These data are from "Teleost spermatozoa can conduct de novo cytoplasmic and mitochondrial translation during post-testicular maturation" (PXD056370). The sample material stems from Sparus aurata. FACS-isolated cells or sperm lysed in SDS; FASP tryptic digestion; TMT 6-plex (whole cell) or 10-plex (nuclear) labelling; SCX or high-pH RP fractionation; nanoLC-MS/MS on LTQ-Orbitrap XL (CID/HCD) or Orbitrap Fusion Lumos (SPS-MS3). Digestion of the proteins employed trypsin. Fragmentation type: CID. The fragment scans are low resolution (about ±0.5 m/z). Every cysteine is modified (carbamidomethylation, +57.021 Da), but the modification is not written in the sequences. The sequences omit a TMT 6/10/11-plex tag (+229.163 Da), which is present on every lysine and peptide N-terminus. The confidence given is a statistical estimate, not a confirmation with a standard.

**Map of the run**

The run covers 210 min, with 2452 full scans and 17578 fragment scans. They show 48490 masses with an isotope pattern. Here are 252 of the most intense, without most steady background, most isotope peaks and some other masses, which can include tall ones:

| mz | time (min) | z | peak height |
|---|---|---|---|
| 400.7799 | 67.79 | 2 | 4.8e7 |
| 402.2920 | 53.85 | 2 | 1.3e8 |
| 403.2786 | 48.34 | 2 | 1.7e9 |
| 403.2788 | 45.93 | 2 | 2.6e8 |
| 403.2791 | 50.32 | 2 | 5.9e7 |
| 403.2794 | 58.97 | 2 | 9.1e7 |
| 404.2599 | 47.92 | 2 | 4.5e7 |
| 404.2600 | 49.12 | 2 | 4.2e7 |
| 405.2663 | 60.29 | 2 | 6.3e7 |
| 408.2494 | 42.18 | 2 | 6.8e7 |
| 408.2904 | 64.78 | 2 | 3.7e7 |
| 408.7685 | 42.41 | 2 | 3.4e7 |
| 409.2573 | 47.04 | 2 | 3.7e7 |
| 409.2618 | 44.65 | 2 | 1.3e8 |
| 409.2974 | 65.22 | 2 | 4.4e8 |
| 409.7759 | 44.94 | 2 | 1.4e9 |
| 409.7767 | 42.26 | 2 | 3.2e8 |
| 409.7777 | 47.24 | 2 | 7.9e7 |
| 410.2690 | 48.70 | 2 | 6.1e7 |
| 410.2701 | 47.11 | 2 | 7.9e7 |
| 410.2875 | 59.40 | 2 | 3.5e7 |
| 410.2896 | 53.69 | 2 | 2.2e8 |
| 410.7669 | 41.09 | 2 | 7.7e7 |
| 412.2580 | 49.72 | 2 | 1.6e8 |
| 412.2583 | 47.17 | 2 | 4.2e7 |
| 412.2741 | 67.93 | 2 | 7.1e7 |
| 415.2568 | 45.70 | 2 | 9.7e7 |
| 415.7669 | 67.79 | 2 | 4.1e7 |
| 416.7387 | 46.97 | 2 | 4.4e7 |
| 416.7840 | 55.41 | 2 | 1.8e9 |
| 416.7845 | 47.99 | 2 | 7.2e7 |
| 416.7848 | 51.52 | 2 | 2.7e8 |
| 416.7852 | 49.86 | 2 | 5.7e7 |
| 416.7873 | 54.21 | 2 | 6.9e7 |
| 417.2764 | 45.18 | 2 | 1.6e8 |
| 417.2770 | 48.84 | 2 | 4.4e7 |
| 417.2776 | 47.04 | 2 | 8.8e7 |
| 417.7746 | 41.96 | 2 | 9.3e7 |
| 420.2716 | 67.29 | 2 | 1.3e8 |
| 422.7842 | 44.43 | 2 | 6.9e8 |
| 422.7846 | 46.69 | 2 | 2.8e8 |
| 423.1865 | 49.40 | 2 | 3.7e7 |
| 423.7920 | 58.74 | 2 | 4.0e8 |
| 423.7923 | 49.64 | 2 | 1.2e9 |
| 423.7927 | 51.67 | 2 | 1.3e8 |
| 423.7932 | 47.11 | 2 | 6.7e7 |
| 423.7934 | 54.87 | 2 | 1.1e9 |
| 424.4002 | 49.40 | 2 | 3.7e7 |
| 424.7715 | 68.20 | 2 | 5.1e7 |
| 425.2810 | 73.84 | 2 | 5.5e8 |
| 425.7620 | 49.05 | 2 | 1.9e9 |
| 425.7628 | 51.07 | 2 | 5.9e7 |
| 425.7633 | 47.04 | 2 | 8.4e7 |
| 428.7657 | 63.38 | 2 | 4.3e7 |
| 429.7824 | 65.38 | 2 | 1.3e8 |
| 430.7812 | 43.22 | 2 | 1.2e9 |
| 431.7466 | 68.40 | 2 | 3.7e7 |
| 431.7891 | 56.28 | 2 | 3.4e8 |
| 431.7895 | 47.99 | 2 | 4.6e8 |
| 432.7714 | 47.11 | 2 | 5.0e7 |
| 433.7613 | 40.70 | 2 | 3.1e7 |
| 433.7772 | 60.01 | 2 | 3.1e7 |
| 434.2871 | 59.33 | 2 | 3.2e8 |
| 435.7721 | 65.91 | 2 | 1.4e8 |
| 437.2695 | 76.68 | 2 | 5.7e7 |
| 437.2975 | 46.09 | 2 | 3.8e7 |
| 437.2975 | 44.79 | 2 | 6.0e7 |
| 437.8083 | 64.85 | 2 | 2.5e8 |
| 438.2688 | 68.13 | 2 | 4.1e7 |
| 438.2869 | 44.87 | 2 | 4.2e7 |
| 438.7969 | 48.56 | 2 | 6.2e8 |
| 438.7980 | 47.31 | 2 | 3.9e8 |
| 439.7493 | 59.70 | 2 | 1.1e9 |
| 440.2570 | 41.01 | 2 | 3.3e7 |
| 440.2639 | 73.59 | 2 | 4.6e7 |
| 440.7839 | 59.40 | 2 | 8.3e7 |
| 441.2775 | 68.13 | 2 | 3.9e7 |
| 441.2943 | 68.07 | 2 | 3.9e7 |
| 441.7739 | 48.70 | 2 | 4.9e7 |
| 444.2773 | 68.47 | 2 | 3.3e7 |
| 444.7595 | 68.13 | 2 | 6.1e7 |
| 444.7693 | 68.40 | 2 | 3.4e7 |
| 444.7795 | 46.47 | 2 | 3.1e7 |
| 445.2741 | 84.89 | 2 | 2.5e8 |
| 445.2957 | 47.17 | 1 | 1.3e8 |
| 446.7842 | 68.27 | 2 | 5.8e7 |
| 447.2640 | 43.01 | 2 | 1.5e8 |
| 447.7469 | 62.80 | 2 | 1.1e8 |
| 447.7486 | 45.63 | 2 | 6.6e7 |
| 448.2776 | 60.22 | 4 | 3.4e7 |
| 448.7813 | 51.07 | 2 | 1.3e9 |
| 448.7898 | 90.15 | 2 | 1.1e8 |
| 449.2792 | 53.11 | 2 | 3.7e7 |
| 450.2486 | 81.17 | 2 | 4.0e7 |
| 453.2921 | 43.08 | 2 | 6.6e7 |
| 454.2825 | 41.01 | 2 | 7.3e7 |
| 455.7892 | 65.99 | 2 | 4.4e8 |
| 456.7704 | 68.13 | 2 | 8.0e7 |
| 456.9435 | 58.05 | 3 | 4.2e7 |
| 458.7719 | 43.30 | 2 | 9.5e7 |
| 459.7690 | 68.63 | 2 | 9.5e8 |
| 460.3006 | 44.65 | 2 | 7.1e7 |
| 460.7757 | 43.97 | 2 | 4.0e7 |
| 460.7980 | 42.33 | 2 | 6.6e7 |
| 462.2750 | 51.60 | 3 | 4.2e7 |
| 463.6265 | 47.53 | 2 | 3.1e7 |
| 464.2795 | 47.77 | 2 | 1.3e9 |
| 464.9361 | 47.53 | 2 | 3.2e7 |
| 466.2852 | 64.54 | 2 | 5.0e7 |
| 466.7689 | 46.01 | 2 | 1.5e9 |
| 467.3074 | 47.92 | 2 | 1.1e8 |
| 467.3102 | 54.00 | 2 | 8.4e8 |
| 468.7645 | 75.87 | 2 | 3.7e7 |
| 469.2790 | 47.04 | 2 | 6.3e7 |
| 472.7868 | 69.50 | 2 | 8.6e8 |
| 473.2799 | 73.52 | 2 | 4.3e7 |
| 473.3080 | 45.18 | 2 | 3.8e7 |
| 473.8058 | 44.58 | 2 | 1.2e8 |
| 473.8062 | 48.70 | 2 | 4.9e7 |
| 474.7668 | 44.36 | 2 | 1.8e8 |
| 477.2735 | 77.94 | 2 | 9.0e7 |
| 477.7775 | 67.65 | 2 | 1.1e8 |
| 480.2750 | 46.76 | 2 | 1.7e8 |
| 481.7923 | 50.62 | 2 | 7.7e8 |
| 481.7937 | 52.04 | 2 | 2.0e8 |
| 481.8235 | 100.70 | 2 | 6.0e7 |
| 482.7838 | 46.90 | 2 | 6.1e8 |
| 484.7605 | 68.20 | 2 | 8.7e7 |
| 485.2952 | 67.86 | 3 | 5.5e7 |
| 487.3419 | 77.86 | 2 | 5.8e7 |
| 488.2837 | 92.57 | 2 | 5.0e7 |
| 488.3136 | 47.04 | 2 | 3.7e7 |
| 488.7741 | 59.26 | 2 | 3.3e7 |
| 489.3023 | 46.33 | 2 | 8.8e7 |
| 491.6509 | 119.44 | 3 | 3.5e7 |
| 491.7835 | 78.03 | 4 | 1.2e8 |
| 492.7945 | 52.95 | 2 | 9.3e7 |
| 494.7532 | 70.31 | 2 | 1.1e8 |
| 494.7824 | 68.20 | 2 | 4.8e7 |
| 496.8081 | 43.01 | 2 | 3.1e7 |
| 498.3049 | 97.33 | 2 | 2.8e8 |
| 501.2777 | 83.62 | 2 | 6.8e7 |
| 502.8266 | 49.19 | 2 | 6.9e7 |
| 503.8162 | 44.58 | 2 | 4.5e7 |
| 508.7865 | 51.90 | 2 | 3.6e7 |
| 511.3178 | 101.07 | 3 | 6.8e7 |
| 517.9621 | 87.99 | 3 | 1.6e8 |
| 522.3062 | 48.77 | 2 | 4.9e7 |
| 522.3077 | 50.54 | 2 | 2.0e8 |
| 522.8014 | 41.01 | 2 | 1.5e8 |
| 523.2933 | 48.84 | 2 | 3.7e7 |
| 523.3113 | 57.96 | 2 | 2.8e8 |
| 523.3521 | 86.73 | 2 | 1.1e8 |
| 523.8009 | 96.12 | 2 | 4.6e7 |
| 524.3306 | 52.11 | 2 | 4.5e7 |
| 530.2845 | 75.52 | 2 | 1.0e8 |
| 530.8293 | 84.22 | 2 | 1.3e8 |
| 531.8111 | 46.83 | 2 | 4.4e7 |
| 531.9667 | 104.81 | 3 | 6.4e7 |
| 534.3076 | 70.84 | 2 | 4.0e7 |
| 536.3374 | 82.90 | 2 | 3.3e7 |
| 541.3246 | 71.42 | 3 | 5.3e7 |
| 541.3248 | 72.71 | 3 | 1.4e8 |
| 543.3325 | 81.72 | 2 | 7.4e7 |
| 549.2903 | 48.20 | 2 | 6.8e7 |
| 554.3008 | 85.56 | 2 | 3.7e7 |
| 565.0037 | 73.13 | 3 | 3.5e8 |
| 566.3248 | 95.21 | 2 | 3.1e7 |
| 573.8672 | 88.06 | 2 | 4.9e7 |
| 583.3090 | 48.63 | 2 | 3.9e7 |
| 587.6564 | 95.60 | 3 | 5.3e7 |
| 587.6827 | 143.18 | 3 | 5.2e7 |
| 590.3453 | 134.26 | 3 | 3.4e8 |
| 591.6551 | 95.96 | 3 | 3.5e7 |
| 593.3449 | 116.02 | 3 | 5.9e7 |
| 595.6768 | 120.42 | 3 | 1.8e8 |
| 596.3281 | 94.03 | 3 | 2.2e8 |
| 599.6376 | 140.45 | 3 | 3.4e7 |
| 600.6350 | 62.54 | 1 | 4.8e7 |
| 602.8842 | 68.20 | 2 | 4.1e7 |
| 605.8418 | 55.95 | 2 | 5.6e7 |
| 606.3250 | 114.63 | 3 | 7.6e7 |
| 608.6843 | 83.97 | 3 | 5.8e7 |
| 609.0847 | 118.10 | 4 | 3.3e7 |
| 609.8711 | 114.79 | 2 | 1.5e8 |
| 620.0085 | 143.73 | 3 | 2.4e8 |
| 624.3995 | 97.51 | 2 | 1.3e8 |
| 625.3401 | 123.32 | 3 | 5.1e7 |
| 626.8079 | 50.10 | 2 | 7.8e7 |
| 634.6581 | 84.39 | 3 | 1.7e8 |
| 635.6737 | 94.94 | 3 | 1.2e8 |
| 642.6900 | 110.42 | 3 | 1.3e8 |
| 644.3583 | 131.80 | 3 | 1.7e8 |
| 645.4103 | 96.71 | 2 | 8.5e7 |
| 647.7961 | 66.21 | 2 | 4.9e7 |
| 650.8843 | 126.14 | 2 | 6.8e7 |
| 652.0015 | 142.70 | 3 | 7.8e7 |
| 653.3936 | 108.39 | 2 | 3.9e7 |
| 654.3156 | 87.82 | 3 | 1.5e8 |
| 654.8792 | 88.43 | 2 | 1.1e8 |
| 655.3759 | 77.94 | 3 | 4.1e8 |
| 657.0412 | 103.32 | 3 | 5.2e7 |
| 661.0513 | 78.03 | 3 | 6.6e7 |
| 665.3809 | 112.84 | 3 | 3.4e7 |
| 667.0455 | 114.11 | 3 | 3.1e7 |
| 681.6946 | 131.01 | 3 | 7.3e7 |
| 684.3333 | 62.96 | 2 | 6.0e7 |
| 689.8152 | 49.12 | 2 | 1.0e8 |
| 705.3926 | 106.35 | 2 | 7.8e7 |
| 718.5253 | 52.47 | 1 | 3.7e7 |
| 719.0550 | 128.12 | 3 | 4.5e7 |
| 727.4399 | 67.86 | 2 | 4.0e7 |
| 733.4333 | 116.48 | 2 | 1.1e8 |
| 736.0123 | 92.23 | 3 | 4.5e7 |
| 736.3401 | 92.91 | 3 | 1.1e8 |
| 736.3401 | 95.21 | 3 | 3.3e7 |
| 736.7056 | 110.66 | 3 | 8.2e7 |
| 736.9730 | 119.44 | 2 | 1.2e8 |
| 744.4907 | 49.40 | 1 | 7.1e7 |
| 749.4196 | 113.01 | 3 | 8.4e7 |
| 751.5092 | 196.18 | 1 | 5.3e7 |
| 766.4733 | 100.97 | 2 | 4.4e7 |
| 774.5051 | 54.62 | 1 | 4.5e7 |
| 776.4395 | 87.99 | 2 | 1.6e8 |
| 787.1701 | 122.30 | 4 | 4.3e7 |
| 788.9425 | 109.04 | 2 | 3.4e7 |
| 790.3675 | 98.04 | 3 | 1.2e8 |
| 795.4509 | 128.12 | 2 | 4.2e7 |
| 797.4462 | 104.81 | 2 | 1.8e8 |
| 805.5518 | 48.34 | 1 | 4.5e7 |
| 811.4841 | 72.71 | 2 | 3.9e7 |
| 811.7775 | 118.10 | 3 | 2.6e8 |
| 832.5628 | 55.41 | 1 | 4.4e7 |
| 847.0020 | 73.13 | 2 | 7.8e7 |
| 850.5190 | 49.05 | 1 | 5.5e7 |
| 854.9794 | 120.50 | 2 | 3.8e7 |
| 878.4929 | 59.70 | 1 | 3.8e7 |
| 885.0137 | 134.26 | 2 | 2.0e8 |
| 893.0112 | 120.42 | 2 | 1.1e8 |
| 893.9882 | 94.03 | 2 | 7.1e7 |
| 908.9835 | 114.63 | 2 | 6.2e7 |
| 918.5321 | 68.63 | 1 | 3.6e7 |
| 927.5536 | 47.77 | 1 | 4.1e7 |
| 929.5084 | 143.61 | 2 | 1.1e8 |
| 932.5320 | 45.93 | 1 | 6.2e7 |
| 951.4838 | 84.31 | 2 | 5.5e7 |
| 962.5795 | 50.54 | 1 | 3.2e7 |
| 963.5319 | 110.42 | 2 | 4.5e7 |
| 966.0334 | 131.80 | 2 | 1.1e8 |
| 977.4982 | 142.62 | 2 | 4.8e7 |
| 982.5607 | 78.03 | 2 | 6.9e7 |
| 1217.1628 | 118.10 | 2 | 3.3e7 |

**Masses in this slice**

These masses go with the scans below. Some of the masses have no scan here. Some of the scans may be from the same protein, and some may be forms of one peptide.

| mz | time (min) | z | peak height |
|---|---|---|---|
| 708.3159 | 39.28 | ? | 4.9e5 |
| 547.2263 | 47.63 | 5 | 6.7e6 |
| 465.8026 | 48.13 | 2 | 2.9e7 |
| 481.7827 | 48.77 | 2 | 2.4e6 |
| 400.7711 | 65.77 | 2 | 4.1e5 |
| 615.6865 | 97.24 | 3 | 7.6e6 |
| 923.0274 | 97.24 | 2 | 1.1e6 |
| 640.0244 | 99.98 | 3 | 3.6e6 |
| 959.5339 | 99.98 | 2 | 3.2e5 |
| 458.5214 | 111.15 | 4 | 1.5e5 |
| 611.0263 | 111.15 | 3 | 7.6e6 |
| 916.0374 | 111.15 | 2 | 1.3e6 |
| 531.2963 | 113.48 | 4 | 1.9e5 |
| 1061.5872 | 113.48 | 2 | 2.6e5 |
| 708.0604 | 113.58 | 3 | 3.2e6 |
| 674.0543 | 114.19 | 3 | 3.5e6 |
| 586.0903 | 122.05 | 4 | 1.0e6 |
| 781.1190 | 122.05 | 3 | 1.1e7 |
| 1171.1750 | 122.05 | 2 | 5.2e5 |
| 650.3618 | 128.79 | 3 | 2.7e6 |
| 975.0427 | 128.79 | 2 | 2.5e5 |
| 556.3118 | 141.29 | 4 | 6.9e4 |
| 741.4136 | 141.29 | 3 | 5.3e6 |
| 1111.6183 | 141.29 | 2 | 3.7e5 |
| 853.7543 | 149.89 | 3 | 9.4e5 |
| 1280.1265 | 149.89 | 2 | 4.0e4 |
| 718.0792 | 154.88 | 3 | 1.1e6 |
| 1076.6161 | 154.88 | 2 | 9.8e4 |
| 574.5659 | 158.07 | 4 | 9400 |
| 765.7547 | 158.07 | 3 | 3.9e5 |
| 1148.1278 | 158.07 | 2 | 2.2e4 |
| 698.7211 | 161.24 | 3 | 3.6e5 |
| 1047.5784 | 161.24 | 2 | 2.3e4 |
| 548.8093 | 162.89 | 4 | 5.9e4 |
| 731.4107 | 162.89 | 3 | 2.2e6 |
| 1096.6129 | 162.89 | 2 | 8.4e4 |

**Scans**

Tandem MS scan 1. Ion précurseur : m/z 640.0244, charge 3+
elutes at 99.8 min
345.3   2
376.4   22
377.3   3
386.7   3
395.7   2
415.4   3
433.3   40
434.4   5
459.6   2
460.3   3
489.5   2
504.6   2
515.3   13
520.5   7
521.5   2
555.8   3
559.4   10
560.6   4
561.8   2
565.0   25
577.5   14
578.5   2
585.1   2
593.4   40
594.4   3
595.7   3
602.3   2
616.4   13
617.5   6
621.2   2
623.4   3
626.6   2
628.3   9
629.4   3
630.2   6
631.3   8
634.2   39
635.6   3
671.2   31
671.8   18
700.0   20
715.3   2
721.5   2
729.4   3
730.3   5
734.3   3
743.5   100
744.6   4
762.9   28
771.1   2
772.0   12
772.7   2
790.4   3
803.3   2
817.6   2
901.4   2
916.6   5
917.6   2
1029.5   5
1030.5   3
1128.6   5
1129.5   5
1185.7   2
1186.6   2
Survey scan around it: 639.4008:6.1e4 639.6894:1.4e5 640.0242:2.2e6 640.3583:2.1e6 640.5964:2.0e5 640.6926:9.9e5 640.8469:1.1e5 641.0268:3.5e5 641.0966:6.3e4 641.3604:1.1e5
ID: TDN[+0.9840]GNALLVGVGGSGK, tentative, 55%; or TDNGN[+0.9840]ALLVGVGGSGK, doubtful, 30%; or something else, doubtful, 15%
These differ only in where the modification sits.
Protein: Dynein axonemal heavy chain 8 (DNAH8, A0A671YVZ2), if the peptide is right
Peak identities (best match):
* 376.4 = y1
* 377.3 = y1+i
* 415.4 = y2-H2O
* 433.3 = y2
* 434.4 = y2+i
* 515.3 = b8^2
* 520.5 = y3
* 521.5 = y3+i
* 559.4 = y4-H2O
* 560.6 = y4-H2O+i
* 565.0 = b9^2
* 577.5 = y4
* 578.5 = y4+i
* 593.4 = b10^2
* 616.4 = y5-H2O
* 671.8 = b12^2
* 700.0 = b13^2
* 743.5 = b14^2
* 762.9 = b15-H2O^2
* 772.0 = b15^2
* 790.4 = y7
* 916.6 = b7
* 917.6 = b7+i
* 1029.5 = b8
* 1030.5 = b8+i
* 1128.6 = b9
* 1185.7 = b10

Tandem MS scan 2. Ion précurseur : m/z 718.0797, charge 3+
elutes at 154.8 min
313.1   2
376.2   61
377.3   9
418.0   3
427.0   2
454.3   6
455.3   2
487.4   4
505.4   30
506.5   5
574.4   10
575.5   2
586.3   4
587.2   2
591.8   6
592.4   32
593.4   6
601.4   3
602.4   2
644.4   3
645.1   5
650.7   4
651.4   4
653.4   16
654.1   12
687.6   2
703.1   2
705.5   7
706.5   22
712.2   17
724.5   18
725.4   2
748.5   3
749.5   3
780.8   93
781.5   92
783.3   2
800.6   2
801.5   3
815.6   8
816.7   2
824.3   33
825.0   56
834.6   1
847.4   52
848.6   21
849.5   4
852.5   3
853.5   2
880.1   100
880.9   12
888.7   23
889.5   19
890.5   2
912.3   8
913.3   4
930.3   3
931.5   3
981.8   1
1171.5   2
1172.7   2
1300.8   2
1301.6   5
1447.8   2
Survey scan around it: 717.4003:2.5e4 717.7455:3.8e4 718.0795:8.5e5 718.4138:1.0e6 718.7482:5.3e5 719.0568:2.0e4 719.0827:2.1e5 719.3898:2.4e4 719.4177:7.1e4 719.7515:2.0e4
ID: IYELVPNLEFLSEK, confident, 99%
Protein: Dynein axonemal heavy chain 8 (DNAH8, A0A671YVZ2)
Peak identities:
* 376.2 = y1
* 377.3 = y1+i
* 487.4 = y2-H2O
* 505.4 = y2
* 574.4 = y3-H2O
* 575.5 = y3-H2O+i
* 592.4 = y3
* 593.4 = y3+i
* 644.4 = y9-H2O^2
* 653.4 = y9^2
* 705.5 = y4
* 712.2 = precursor-H2O^3
* 724.5 = b10^2
* 748.5 = b4
* 780.8 = b11^2
* 824.3 = y12^2
* 825.0 = b12^2
* 847.4 = b5
* 848.6 = b5+i
* 852.5 = y5
* 853.5 = y5+i
* 880.1 = b13-H2O^2
* 888.7 = b13^2
* 1300.8 = b9
* 1447.8 = b10

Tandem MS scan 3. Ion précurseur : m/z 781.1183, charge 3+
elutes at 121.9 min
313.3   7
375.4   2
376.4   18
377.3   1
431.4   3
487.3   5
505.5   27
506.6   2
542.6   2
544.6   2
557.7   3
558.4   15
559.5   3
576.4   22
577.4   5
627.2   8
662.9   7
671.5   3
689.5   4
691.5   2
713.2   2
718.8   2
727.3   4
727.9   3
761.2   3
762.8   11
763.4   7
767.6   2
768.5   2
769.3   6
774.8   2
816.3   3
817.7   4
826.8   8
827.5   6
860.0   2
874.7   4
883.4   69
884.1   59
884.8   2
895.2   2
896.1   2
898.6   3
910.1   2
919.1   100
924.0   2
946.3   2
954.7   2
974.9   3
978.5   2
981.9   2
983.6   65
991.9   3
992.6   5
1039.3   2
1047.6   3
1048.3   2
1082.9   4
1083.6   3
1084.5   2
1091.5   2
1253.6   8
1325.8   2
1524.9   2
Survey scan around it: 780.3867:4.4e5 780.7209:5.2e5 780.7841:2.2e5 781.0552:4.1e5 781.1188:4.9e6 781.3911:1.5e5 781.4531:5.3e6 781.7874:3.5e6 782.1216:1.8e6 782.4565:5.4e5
ID: LTVANNQLGIAEAQLAEK, fairly confident, 90%
Protein: Dynein axonemal heavy chain 8 (DNAH8, A0A671YVZ2)
Peak identities:
* 376.4 = y1
* 377.3 = y1+i
* 487.3 = y2-H2O
* 505.5 = y2
* 506.6 = y2+i
* 558.4 = y3-H2O
* 559.5 = y3-H2O+i
* 576.4 = y3
* 577.4 = y3+i
* 662.9 = b11^2
* 671.5 = y4-H2O
* 689.5 = y4
* 762.8 = b13^2
* 817.7 = y5
* 826.8 = b14^2
* 874.7 = b15-H2O^2
* 883.4 = b15^2
* 919.1 = b16^2
* 983.6 = b17^2
* 1083.6 = b8
* 1084.5 = b8+i
* 1253.6 = b10
* 1524.9 = b13

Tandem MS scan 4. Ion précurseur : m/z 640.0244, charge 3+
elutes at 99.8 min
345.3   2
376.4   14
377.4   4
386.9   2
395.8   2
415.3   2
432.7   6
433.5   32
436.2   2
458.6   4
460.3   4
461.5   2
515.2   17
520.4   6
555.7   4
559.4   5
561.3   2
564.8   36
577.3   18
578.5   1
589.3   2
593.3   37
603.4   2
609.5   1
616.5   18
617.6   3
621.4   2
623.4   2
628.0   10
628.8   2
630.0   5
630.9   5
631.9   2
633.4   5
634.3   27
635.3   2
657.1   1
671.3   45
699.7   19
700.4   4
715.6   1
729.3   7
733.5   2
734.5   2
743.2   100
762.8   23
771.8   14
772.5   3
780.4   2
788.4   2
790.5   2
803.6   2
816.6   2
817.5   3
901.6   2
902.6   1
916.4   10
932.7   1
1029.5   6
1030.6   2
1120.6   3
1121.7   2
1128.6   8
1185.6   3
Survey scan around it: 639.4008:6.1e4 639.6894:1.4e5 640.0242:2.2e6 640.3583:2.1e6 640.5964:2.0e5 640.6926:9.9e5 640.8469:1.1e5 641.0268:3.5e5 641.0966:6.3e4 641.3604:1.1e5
ID: TDN[+0.9840]GNALLVGVGGSGK, fairly confident, 95%
Protein: Dynein axonemal heavy chain 8 (DNAH8, A0A671YVZ2)
Peak identities:
* 376.4 = y1
* 377.4 = y1+i
* 415.3 = y2-H2O
* 433.5 = y2
* 515.2 = b8^2
* 520.4 = y3
* 559.4 = y4-H2O
* 564.8 = b9^2
* 577.3 = y4
* 578.5 = y4+i
* 593.3 = b10^2
* 616.5 = y5-H2O
* 617.6 = y5-H2O+i
* 671.3 = b12^2
* 699.7 = b13^2
* 733.5 = y6
* 734.5 = b14-H2O^2
* 743.2 = b14^2
* 762.8 = b15-H2O^2
* 771.8 = b15^2
* 790.5 = y7
* 916.4 = b7
* 1029.5 = b8
* 1030.6 = b8+i
* 1128.6 = b9
* 1185.6 = b10

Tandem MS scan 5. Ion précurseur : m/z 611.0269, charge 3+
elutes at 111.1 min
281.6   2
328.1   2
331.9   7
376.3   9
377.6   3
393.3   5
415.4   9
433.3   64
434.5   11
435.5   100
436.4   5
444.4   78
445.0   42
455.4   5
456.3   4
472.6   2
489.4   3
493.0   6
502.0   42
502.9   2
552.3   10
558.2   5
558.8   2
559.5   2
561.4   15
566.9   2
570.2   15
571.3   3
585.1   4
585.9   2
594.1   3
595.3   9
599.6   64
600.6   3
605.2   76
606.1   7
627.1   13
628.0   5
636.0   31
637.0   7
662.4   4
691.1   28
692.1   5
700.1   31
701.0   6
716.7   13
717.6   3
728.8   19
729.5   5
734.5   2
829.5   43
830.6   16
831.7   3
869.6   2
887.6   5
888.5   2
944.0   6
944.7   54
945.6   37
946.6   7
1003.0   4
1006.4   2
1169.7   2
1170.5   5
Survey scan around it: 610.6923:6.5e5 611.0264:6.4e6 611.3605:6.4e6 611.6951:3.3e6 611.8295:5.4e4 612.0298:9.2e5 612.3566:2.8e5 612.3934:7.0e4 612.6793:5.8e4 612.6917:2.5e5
ID: YPLLIDPQTQGK, confident, 99%
Protein: Dynein axonemal heavy chain 8 (DNAH8, A0A671YVZ2)
Peak identities:
* 331.9 = y4^2
* 376.3 = y1
* 393.3 = b1
* 415.4 = y2-H2O or b5^2
* 433.3 = y2
* 434.5 = y2+i
* 444.4 = y6^2
* 502.0 = y7^2
* 561.4 = y3
* 605.2 = precursor-H2O^3
* 627.1 = b9-H2O^2
* 636.0 = b9^2
* 662.4 = y4
* 691.1 = b10-H2O^2
* 700.1 = b10^2
* 716.7 = b4
* 717.6 = b4+i
* 728.8 = b11^2
* 829.5 = b5
* 830.6 = b5+i
* 869.6 = y6-H2O
* 887.6 = y6
* 888.5 = y6+i
* 944.7 = b6
* 945.6 = b6+i
* 1169.7 = b8

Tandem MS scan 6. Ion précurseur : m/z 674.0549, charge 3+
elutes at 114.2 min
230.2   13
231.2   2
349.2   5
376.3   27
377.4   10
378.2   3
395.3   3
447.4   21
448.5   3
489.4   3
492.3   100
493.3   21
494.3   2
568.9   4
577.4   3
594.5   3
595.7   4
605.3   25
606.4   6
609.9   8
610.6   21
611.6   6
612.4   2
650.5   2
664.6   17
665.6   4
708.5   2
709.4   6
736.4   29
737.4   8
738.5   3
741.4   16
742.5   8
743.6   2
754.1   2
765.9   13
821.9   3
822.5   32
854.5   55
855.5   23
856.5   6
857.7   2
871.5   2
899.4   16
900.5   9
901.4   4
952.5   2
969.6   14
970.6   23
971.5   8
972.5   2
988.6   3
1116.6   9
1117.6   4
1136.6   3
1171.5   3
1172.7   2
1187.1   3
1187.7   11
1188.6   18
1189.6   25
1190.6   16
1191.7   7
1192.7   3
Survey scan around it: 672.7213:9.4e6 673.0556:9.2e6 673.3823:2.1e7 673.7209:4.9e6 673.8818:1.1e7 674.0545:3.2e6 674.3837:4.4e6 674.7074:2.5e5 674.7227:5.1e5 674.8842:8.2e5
ID: unassigned

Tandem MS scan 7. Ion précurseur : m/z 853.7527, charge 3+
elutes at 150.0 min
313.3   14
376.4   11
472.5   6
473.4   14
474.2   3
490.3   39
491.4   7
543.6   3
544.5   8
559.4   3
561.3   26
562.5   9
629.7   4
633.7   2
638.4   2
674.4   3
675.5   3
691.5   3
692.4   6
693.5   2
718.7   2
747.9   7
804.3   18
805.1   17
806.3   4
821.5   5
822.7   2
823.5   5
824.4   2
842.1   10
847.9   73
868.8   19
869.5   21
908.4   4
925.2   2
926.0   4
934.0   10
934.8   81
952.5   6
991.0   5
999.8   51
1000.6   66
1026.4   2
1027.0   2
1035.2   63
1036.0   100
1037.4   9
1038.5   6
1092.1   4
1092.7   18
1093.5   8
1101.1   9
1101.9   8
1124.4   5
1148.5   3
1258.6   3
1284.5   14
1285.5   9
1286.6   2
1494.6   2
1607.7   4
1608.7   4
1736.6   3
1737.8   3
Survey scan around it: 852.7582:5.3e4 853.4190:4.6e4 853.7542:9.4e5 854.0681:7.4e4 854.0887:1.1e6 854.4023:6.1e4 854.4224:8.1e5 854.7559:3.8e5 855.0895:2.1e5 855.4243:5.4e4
ID: TIDDFSESCPLLEMMANK, confident, 99%
Protein: Dynein axonemal heavy chain 8 (DNAH8, A0A671YVZ2)
Peak identities:
* 376.4 = y1
* 490.3 = y2
* 491.4 = y2+i
* 559.4 = b3
* 561.3 = y3
* 562.5 = y3+i
* 638.4 = y9^2
* 691.5 = b10^2
* 692.4 = y4
* 693.5 = y4+i
* 747.9 = b11^2
* 804.3 = b12^2
* 821.5 = b5
* 822.7 = b5+i
* 823.5 = y5
* 824.4 = y5+i
* 847.9 = precursor-H2O^3
* 868.8 = b13^2
* 908.4 = b6
* 934.8 = b14^2
* 952.5 = y6
* 991.0 = b15-H2O^2
* 999.8 = b15^2
* 1026.4 = b16-H2O^2
* 1035.2 = b16^2
* 1037.4 = b7
* 1038.5 = b7+i
* 1092.7 = b17^2
* 1124.4 = b8
* 1258.6 = y9-NH3
* 1284.5 = b9
* 1285.5 = b9+i
* 1494.6 = b11
* 1607.7 = b12
* 1608.7 = b12+i

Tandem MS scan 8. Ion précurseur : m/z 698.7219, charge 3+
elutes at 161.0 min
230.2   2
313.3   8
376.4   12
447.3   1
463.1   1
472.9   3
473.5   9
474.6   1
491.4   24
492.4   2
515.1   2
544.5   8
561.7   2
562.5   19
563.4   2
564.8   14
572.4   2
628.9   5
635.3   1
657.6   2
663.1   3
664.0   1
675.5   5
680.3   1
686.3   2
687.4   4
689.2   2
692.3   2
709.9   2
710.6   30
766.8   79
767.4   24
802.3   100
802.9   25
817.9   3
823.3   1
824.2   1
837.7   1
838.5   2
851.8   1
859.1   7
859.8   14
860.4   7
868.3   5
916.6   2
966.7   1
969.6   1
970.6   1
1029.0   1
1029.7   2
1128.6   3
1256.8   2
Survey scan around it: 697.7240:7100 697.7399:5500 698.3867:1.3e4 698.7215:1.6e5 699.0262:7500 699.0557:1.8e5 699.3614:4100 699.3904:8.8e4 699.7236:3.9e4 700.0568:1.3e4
ID: LMSPEEIVQYIADK, confident, 99%
Protein: Acyl carrier protein (NDUFAB1, A0A671XPQ0)
Peak identities:
* 376.4 = y1
* 473.5 = y2-H2O
* 474.6 = y2-H2O+i
* 491.4 = y2
* 492.4 = y2+i
* 544.5 = y3-H2O
* 562.5 = y3
* 563.4 = y3+i
* 564.8 = b8^2
* 628.9 = b9^2
* 657.6 = y4-H2O
* 675.5 = y4
* 710.6 = b10^2
* 766.8 = b11^2
* 802.9 = b12^2
* 859.8 = b13^2
* 1029.7 = b7
* 1128.6 = b8
* 1256.8 = b9

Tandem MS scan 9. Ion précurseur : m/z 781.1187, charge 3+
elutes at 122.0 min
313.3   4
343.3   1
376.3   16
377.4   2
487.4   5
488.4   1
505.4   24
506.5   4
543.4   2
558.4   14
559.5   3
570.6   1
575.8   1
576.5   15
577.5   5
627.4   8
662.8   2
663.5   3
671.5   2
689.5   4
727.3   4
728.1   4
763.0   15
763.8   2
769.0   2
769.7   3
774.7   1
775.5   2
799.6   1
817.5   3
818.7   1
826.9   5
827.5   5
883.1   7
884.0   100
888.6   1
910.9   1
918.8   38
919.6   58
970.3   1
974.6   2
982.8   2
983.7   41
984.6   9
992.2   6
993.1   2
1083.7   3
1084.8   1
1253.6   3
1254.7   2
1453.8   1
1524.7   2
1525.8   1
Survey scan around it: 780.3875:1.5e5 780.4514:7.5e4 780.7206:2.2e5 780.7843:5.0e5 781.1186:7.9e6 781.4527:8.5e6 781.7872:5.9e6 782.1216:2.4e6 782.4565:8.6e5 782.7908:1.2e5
Same precursor as scan 3 and at about the same time. Shared peaks include that scan's b14^2, b16^2, b17^2, y1, y2, y3, y4 and y5.
ID: LTVANNQLGIAEAQLAEK, confident, 99%
Protein: Dynein axonemal heavy chain 8 (DNAH8, A0A671YVZ2)
Peak identities:
* 376.3 = y1
* 377.4 = y1+i
* 487.4 = y2-H2O
* 488.4 = y2-H2O+i
* 505.4 = y2
* 506.5 = y2+i
* 543.4 = b3
* 558.4 = y3-H2O
* 559.5 = y3-H2O+i
* 576.5 = y3
* 577.5 = y3+i
* 627.4 = b10^2
* 671.5 = y4-H2O
* 689.5 = y4
* 763.0 = b13^2
* 817.5 = y5
* 818.7 = y5+i
* 826.9 = b14^2
* 884.0 = b15^2
* 918.8 = b16^2
* 974.6 = b17-H2O^2
* 983.7 = b17^2
* 1083.7 = b8
* 1084.8 = b8+i
* 1253.6 = b10
* 1254.7 = b10+i
* 1453.8 = b12

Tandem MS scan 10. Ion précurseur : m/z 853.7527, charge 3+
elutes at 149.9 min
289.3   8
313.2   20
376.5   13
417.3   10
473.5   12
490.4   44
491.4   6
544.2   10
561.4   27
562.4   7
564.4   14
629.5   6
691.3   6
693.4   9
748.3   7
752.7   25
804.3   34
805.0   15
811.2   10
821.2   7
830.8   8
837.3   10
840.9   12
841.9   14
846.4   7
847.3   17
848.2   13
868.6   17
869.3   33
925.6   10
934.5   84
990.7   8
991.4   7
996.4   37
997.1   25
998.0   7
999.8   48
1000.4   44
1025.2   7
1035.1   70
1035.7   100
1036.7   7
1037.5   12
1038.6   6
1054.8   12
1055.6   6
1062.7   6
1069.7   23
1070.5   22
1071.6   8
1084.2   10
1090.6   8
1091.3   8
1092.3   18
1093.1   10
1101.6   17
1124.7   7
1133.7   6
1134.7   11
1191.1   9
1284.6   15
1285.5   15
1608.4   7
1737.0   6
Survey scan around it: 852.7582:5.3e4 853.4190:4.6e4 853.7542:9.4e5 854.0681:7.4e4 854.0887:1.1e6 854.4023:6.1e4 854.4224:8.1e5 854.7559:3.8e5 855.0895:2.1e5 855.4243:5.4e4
The same precursor as scan 7 and at about the same time. Recurring here: that scan's b10^2, b11^2, b12^2, b14^2, b15^2, y1, y2 and y3.
ID: TIDDFSESCPLLEMMANK, fairly confident, 90%
Protein: Dynein axonemal heavy chain 8 (DNAH8, A0A671YVZ2)
Peak identities:
* 376.5 = y1
* 473.5 = y2-NH3
* 490.4 = y2
* 491.4 = y2+i
* 561.4 = y3
* 562.4 = y3+i
* 629.5 = y9-H2O^2
* 691.3 = b10^2
* 748.3 = b11^2
* 804.3 = b12^2
* 869.3 = b13^2
* 925.6 = b14-H2O^2
* 934.5 = b14^2
* 999.8 = b15^2
* 1035.7 = b16^2
* 1037.5 = b7
* 1038.6 = b7+i
* 1124.7 = b8
* 1284.6 = b9
* 1737.0 = b13

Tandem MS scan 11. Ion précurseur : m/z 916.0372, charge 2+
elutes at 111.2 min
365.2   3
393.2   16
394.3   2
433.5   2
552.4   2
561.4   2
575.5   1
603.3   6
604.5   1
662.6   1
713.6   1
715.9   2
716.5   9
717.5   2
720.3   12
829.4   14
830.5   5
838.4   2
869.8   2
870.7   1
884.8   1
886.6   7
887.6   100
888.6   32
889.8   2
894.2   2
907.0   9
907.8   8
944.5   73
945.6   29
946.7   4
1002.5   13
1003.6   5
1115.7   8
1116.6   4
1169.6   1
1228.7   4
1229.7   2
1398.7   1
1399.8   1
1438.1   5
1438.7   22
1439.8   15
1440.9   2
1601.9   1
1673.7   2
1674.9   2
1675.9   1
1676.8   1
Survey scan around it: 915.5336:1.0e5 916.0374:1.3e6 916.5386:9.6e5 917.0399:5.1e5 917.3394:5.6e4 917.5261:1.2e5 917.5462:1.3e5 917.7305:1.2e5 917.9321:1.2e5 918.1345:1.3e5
The same neutral mass as scan 5, in a different charge state and at about the same time. Shared peaks include scan 5's b1, b4, b5, b6, b8, y3 and y6.
ID: YPLLIDPQTQGK, confident, 99%
Protein: Dynein axonemal heavy chain 8 (DNAH8, A0A671YVZ2)
Peak identities:
* 365.2 = a1
* 393.2 = b1
* 394.3 = b1+i
* 561.4 = y3
* 603.3 = b3
* 604.5 = b3+i
* 716.5 = b4
* 717.5 = b4+i
* 720.3 = y11^2
* 829.4 = b5
* 830.5 = b5+i
* 887.6 = y6
* 888.6 = y6+i
* 907.0 = precursor-H2O^2
* 944.5 = b6
* 945.6 = b6+i
* 1002.5 = y7
* 1003.6 = y7+i
* 1115.7 = y8
* 1116.6 = y8+i
* 1169.6 = b8
* 1228.7 = y9
* 1229.7 = y9+i
* 1398.7 = b10
* 1399.8 = b10+i
* 1438.7 = y11
* 1439.8 = y11+i

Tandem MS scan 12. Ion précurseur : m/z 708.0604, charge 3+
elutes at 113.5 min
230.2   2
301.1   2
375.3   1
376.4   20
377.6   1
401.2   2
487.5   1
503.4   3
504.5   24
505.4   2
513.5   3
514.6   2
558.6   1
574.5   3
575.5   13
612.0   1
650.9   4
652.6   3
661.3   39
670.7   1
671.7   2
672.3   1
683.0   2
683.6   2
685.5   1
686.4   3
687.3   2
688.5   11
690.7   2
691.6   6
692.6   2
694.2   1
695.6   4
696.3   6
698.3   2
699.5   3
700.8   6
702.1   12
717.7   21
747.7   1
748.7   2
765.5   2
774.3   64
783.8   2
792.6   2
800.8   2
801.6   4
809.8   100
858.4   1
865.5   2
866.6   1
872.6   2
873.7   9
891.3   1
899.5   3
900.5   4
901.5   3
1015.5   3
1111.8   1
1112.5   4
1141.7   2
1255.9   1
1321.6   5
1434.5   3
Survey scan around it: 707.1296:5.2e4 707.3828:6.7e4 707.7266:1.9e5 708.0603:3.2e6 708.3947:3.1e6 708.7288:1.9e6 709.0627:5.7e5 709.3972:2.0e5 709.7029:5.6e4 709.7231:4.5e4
ID: LASCGFNENVILAQK, confident, 99%
Protein: Dynein axonemal heavy chain 8 (DNAH8, A0A671YVZ2)
Peak identities:
* 376.4 = y1
* 504.5 = y2
* 505.4 = y2+i
* 575.5 = y3
* 661.3 = b4 or b10^2
* 688.5 = y4
* 702.1 = precursor-H2O^3
* 717.7 = b11^2
* 774.3 = b12^2
* 801.6 = y5
* 809.8 = b13^2
* 873.7 = b14^2
* 900.5 = y6
* 901.5 = y6+i
* 1321.6 = b10

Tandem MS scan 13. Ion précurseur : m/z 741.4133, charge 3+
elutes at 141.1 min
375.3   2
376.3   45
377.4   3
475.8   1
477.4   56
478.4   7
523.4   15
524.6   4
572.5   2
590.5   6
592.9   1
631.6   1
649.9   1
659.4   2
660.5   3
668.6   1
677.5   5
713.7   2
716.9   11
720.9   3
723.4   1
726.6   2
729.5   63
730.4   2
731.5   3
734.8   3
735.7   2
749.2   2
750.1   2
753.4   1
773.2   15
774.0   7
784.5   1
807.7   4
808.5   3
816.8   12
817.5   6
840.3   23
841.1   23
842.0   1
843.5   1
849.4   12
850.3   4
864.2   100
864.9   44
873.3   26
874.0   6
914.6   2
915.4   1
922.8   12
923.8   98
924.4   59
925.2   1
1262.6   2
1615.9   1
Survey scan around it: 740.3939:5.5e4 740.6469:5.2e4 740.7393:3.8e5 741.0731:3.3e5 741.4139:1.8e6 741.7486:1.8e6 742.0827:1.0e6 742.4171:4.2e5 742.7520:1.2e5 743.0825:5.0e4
ID: GSLVDDDSMIGILSITK, fairly confident, 90%
Protein: Dynein axonemal heavy chain 8 (DNAH8, A0A671YVZ2)
Peak identities:
* 376.3 = y1
* 377.4 = y1+i
* 477.4 = y2
* 478.4 = y2+i
* 590.5 = y3
* 677.5 = y4
* 716.9 = b12^2
* 773.2 = b13^2
* 816.8 = b14^2
* 864.9 = b15-H2O^2
* 873.3 = b15^2
* 923.8 = b16^2
* 1262.6 = b10

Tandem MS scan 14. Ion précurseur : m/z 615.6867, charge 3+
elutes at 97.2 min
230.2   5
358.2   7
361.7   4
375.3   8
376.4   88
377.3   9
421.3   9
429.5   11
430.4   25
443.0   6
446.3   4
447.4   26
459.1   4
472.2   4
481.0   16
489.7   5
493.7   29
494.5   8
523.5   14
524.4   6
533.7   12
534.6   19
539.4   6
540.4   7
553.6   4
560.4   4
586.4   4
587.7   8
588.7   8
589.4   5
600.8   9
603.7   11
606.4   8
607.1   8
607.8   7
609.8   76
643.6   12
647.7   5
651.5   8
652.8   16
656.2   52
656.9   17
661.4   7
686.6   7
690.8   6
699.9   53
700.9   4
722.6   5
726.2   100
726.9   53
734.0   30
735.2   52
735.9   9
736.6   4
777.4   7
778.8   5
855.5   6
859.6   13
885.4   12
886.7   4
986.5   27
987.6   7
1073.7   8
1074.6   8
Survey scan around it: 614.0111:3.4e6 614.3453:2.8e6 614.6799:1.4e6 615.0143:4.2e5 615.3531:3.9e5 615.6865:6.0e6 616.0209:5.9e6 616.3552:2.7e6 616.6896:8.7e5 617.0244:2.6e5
ID: LPNPAYTPEVSAK, confident, 99%
Protein: Dynein axonemal heavy chain 8 (DNAH8, A0A671YVZ2)
Peak identities:
* 376.4 = y1
* 377.3 = y1+i
* 421.3 = y6-H2O^2
* 429.5 = y2-H2O
* 430.4 = y6^2 or y2-NH3
* 447.4 = y2
* 481.0 = y7^2
* 493.7 = b7^2
* 534.6 = y3
* 607.1 = b9^2
* 609.8 = precursor-H2O^3
* 651.5 = b4
* 656.2 = b10^2
* 699.9 = b11^2
* 722.6 = b5
* 735.2 = b12^2
* 859.6 = y6
* 885.4 = b6
* 986.5 = b7
* 987.6 = b7+i

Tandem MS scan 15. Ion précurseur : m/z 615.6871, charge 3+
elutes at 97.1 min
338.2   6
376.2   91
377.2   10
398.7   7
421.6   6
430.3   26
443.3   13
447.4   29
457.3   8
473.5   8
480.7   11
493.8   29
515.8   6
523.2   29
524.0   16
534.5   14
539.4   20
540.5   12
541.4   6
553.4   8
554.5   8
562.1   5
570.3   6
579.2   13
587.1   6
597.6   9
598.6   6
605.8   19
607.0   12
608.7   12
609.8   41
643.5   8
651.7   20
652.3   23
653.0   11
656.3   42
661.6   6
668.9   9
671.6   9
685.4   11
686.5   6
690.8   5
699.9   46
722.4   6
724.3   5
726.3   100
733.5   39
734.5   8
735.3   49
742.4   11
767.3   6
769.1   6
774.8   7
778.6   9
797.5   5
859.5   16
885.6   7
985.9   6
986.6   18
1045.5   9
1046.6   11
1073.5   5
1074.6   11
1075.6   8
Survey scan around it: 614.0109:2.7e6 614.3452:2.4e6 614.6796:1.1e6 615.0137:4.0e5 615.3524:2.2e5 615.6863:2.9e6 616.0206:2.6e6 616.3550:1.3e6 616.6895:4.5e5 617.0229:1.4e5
The same precursor as scan 14 and at about the same time. Recurring here: that scan's b10^2, b11^2, b12^2, y1, y2, y3, y6 and y7^2.
ID: LPNPAYTPEVSAK, confident, 99%
Protein: Dynein axonemal heavy chain 8 (DNAH8, A0A671YVZ2)
Peak identities:
* 376.2 = y1
* 377.2 = y1+i
* 430.3 = y6^2 or y2-NH3
* 443.3 = b6^2
* 447.4 = y2
* 480.7 = y7^2
* 493.8 = b7^2
* 534.5 = y3
* 609.8 = precursor-H2O^3
* 656.3 = b10^2
* 699.9 = b11^2
* 722.4 = b5
* 735.3 = b12^2
* 859.5 = y6
* 885.6 = b6
* 986.6 = b7

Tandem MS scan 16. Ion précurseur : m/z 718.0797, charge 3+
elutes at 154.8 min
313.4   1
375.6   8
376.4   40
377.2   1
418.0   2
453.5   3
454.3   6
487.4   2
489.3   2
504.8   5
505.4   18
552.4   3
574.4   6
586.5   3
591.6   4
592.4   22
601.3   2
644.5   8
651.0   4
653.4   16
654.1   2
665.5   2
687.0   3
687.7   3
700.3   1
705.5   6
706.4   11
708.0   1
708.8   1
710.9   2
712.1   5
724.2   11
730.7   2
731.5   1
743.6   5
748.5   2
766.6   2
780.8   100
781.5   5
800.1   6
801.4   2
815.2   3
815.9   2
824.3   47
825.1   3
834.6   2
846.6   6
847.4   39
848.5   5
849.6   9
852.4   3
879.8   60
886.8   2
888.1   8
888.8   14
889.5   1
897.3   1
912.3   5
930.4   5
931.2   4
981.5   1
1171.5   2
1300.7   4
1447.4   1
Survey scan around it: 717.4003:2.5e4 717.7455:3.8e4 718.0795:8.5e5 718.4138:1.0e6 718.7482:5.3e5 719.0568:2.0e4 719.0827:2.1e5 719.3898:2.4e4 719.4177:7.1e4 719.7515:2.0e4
Same precursor as scan 2 and at about the same time. The peaks in common include that scan's b11^2, b13^2, y1, y2, y3, y4, y9^2 and y12^2.
ID: IYELVPNLEFLSEK, confident, 99%
Protein: Dynein axonemal heavy chain 8 (DNAH8, A0A671YVZ2)
Peak identities:
* 376.4 = y1
* 377.2 = y1+i
* 487.4 = y2-H2O
* 505.4 = y2
* 574.4 = y3-H2O
* 586.5 = b8^2
* 592.4 = y3
* 644.5 = y9-H2O^2
* 651.0 = b9^2
* 653.4 = y9^2
* 705.5 = y4
* 724.2 = b10^2
* 748.5 = b4
* 780.8 = b11^2
* 815.2 = y12-H2O^2
* 824.3 = y12^2
* 847.4 = b5
* 848.5 = b5+i
* 879.8 = b13-H2O^2
* 888.8 = b13^2
* 1300.7 = b9

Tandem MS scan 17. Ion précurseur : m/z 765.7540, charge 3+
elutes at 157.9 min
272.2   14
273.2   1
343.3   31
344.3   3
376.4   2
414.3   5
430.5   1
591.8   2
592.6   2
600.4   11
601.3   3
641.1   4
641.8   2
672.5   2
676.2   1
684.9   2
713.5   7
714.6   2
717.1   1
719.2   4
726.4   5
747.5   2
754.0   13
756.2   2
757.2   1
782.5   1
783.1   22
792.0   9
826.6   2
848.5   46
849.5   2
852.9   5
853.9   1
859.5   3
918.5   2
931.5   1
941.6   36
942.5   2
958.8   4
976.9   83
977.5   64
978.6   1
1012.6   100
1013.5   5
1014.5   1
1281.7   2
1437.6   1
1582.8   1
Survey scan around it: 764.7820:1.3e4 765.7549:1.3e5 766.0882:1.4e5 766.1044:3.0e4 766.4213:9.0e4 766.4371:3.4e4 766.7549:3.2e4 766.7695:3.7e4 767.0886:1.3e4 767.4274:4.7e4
ID: ELDPGLQEAVSTLIWAAPR, fairly confident, 90%
Protein: IST1 homolog (IST1, A0A671TQV3)
Peak identities:
* 272.2 = y2
* 343.3 = y3
* 414.3 = y4
* 591.8 = b9^2
* 600.4 = y5
* 601.3 = y5+i
* 713.5 = y6
* 714.6 = y6+i
* 726.4 = b12-H2O^2
* 783.1 = b13-H2O^2
* 792.0 = b13^2
* 826.6 = y7
* 848.5 = b14^2
* 941.6 = b15^2
* 976.9 = b16^2
* 1012.6 = b17^2
* 1281.7 = b10

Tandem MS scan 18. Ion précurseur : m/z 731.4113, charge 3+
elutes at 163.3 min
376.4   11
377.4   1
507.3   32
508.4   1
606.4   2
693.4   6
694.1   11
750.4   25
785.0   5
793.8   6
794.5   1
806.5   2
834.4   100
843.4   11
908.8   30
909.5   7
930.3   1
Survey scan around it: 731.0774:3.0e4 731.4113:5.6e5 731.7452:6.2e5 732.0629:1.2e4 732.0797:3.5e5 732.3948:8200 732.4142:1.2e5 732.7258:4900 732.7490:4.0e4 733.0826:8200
ID: DEITEITQNLISVMK, fairly confident, 90%
Protein: Dynein axonemal heavy chain 8 (DNAH8, A0A671YVZ2)
Peak identities:
* 376.4 = y1
* 377.4 = y1+i
* 507.3 = y2
* 508.4 = y2+i
* 606.4 = y3
* 693.4 = y4
* 694.1 = b10^2
* 750.4 = b11^2
* 785.0 = b12-H2O^2
* 793.8 = b12^2
* 806.5 = y5
* 834.4 = b13-H2O^2
* 843.4 = b13^2
* 908.8 = b14^2

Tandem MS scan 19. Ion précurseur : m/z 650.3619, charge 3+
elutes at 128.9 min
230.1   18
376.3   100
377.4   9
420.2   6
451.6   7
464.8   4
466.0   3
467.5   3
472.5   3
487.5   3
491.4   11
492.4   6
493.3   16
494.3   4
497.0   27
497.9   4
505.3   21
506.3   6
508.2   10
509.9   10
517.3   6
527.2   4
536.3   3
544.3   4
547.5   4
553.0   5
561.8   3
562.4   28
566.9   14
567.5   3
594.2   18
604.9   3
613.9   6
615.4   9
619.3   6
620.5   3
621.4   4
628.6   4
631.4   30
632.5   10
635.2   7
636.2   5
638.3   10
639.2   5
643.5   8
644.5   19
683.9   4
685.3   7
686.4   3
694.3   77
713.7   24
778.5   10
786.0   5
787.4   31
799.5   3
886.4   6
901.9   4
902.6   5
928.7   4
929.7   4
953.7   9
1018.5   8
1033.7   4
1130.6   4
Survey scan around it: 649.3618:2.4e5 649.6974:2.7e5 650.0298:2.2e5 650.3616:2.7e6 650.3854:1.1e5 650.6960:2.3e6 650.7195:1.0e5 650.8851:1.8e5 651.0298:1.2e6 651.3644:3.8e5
ID: MQAASALIDGLSGEK, confident, 99%
Protein: Dynein axonemal heavy chain 8 (DNAH8, A0A671YVZ2)
Peak identities:
* 376.3 = y1
* 377.4 = y1+i
* 505.3 = y2
* 506.3 = y2+i
* 508.2 = b8^2
* 544.3 = y3-H2O
* 562.4 = y3
* 594.2 = b10^2
* 631.4 = b4
* 632.5 = b4+i
* 644.5 = precursor-H2O^3
* 694.3 = b12^2
* 778.5 = b14-H2O^2
* 787.4 = b14^2
* 902.6 = b7
* 1130.6 = b9

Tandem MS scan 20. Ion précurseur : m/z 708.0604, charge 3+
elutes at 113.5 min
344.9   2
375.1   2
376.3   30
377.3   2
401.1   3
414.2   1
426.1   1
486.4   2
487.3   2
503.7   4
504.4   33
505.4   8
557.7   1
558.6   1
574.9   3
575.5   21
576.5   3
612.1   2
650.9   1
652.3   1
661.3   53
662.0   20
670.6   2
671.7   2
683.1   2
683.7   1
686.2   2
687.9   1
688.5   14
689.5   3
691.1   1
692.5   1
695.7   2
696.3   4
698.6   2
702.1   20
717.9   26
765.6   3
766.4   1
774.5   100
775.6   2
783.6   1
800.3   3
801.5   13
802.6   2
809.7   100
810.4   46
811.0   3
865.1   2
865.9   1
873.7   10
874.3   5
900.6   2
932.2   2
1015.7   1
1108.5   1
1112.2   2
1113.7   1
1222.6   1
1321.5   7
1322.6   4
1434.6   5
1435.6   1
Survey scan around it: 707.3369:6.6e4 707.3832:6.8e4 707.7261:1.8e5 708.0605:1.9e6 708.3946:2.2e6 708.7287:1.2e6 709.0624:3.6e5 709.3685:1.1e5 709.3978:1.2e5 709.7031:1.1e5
The same precursor as scan 12 and at about the same time. The peaks in common include scan 12's b12^2, b13^2, b14^2, y1, y2, y3, y4 and y5.
ID: LASCGFNENVILAQK, confident, 99%
Protein: Dynein axonemal heavy chain 8 (DNAH8, A0A671YVZ2)
Peak identities:
* 376.3 = y1
* 377.3 = y1+i
* 487.3 = y2-NH3
* 504.4 = y2
* 505.4 = y2+i
* 575.5 = y3
* 576.5 = y3+i
* 612.1 = b9^2
* 661.3 = b4 or b10^2
* 688.5 = y4
* 689.5 = y4+i
* 702.1 = precursor-H2O^3
* 717.9 = b11^2
* 765.6 = b12-H2O^2
* 774.5 = b12^2
* 801.5 = y5
* 802.6 = y5+i
* 809.7 = b13^2
* 873.7 = b14^2
* 1321.5 = b10
* 1322.6 = b10+i
* 1434.6 = b11
* 1435.6 = b11+i

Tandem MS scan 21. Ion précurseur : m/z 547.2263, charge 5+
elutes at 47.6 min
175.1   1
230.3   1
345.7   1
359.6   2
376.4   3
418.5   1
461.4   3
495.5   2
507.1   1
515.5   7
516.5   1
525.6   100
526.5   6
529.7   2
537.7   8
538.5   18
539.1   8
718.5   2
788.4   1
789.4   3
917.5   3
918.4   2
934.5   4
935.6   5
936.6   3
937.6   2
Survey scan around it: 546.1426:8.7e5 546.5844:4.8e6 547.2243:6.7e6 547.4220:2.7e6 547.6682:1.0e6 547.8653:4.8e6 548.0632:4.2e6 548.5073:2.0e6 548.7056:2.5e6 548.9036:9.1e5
ID: unknown

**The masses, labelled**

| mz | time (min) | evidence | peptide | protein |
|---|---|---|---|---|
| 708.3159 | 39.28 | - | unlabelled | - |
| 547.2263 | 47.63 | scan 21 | unlabelled | - |
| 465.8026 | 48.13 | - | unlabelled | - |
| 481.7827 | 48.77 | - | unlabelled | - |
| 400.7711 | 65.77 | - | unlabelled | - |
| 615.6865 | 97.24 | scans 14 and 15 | LPNPAYTPEVSAK | DNAH8 |
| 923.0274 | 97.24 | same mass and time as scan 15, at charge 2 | LPNPAYTPEVSAK | DNAH8 |
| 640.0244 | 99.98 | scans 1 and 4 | TDN[+0.9840]GNALLVGVGGSGK | DNAH8 |
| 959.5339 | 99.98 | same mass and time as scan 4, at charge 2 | TDN[+0.9840]GNALLVGVGGSGK | DNAH8 |
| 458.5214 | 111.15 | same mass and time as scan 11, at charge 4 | YPLLIDPQTQGK | DNAH8 |
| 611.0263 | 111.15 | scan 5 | YPLLIDPQTQGK | DNAH8 |
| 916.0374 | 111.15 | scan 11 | YPLLIDPQTQGK | DNAH8 |
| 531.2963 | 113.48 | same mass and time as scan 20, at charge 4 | LASCGFNENVILAQK | DNAH8 |
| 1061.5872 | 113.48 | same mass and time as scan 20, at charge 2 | LASCGFNENVILAQK | DNAH8 |
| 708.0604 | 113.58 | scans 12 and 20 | LASCGFNENVILAQK | DNAH8 |
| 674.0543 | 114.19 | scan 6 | unlabelled | - |
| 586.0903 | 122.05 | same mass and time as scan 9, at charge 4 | LTVANNQLGIAEAQLAEK | DNAH8 |
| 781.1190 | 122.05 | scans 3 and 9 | LTVANNQLGIAEAQLAEK | DNAH8 |
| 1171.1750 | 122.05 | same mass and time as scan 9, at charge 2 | LTVANNQLGIAEAQLAEK | DNAH8 |
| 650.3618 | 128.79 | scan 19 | MQAASALIDGLSGEK | DNAH8 |
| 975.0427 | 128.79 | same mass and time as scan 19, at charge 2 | MQAASALIDGLSGEK | DNAH8 |
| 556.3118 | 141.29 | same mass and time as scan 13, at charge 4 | GSLVDDDSMIGILSITK | DNAH8 |
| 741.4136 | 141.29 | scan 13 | GSLVDDDSMIGILSITK | DNAH8 |
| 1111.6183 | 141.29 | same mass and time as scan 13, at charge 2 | GSLVDDDSMIGILSITK | DNAH8 |
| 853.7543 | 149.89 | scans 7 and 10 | TIDDFSESCPLLEMMANK | DNAH8 |
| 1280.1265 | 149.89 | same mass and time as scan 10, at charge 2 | TIDDFSESCPLLEMMANK | DNAH8 |
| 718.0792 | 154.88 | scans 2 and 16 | IYELVPNLEFLSEK | DNAH8 |
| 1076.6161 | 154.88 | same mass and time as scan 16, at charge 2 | IYELVPNLEFLSEK | DNAH8 |
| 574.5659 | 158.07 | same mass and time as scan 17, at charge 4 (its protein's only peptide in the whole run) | ELDPGLQEAVSTLIWAAPR | IST1 (rests on one peptide) |
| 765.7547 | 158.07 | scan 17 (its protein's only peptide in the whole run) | ELDPGLQEAVSTLIWAAPR | IST1 (rests on one peptide) |
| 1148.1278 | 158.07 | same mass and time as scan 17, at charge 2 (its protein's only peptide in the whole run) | ELDPGLQEAVSTLIWAAPR | IST1 (rests on one peptide) |
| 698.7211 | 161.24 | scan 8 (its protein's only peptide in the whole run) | LMSPEEIVQYIADK | NDUFAB1 (rests on one peptide) |
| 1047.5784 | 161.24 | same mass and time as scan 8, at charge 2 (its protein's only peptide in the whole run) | LMSPEEIVQYIADK | NDUFAB1 (rests on one peptide) |
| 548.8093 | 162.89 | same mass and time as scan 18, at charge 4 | DEITEITQNLISVMK | DNAH8 |
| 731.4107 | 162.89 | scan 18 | DEITEITQNLISVMK | DNAH8 |
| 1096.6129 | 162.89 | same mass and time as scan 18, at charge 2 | DEITEITQNLISVMK | DNAH8 |

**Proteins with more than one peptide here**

- Scans 2, 3, 4, 5, 7, 9, 10, 11, 12, 13, 14, 15, 16, 18, 19 and 20: 10 peptides of Dynein axonemal heavy chain 8 (DNAH8, A0A671YVZ2). These scans cover residues 855-872, 1503-1517, 2276-2289, 2327-2342, 2423-2437, 2809-2826, 2858-2872, 2973-2984, 3071-3083 and 3146-3162 of its 3997 residues. Scan 1 may belong here too.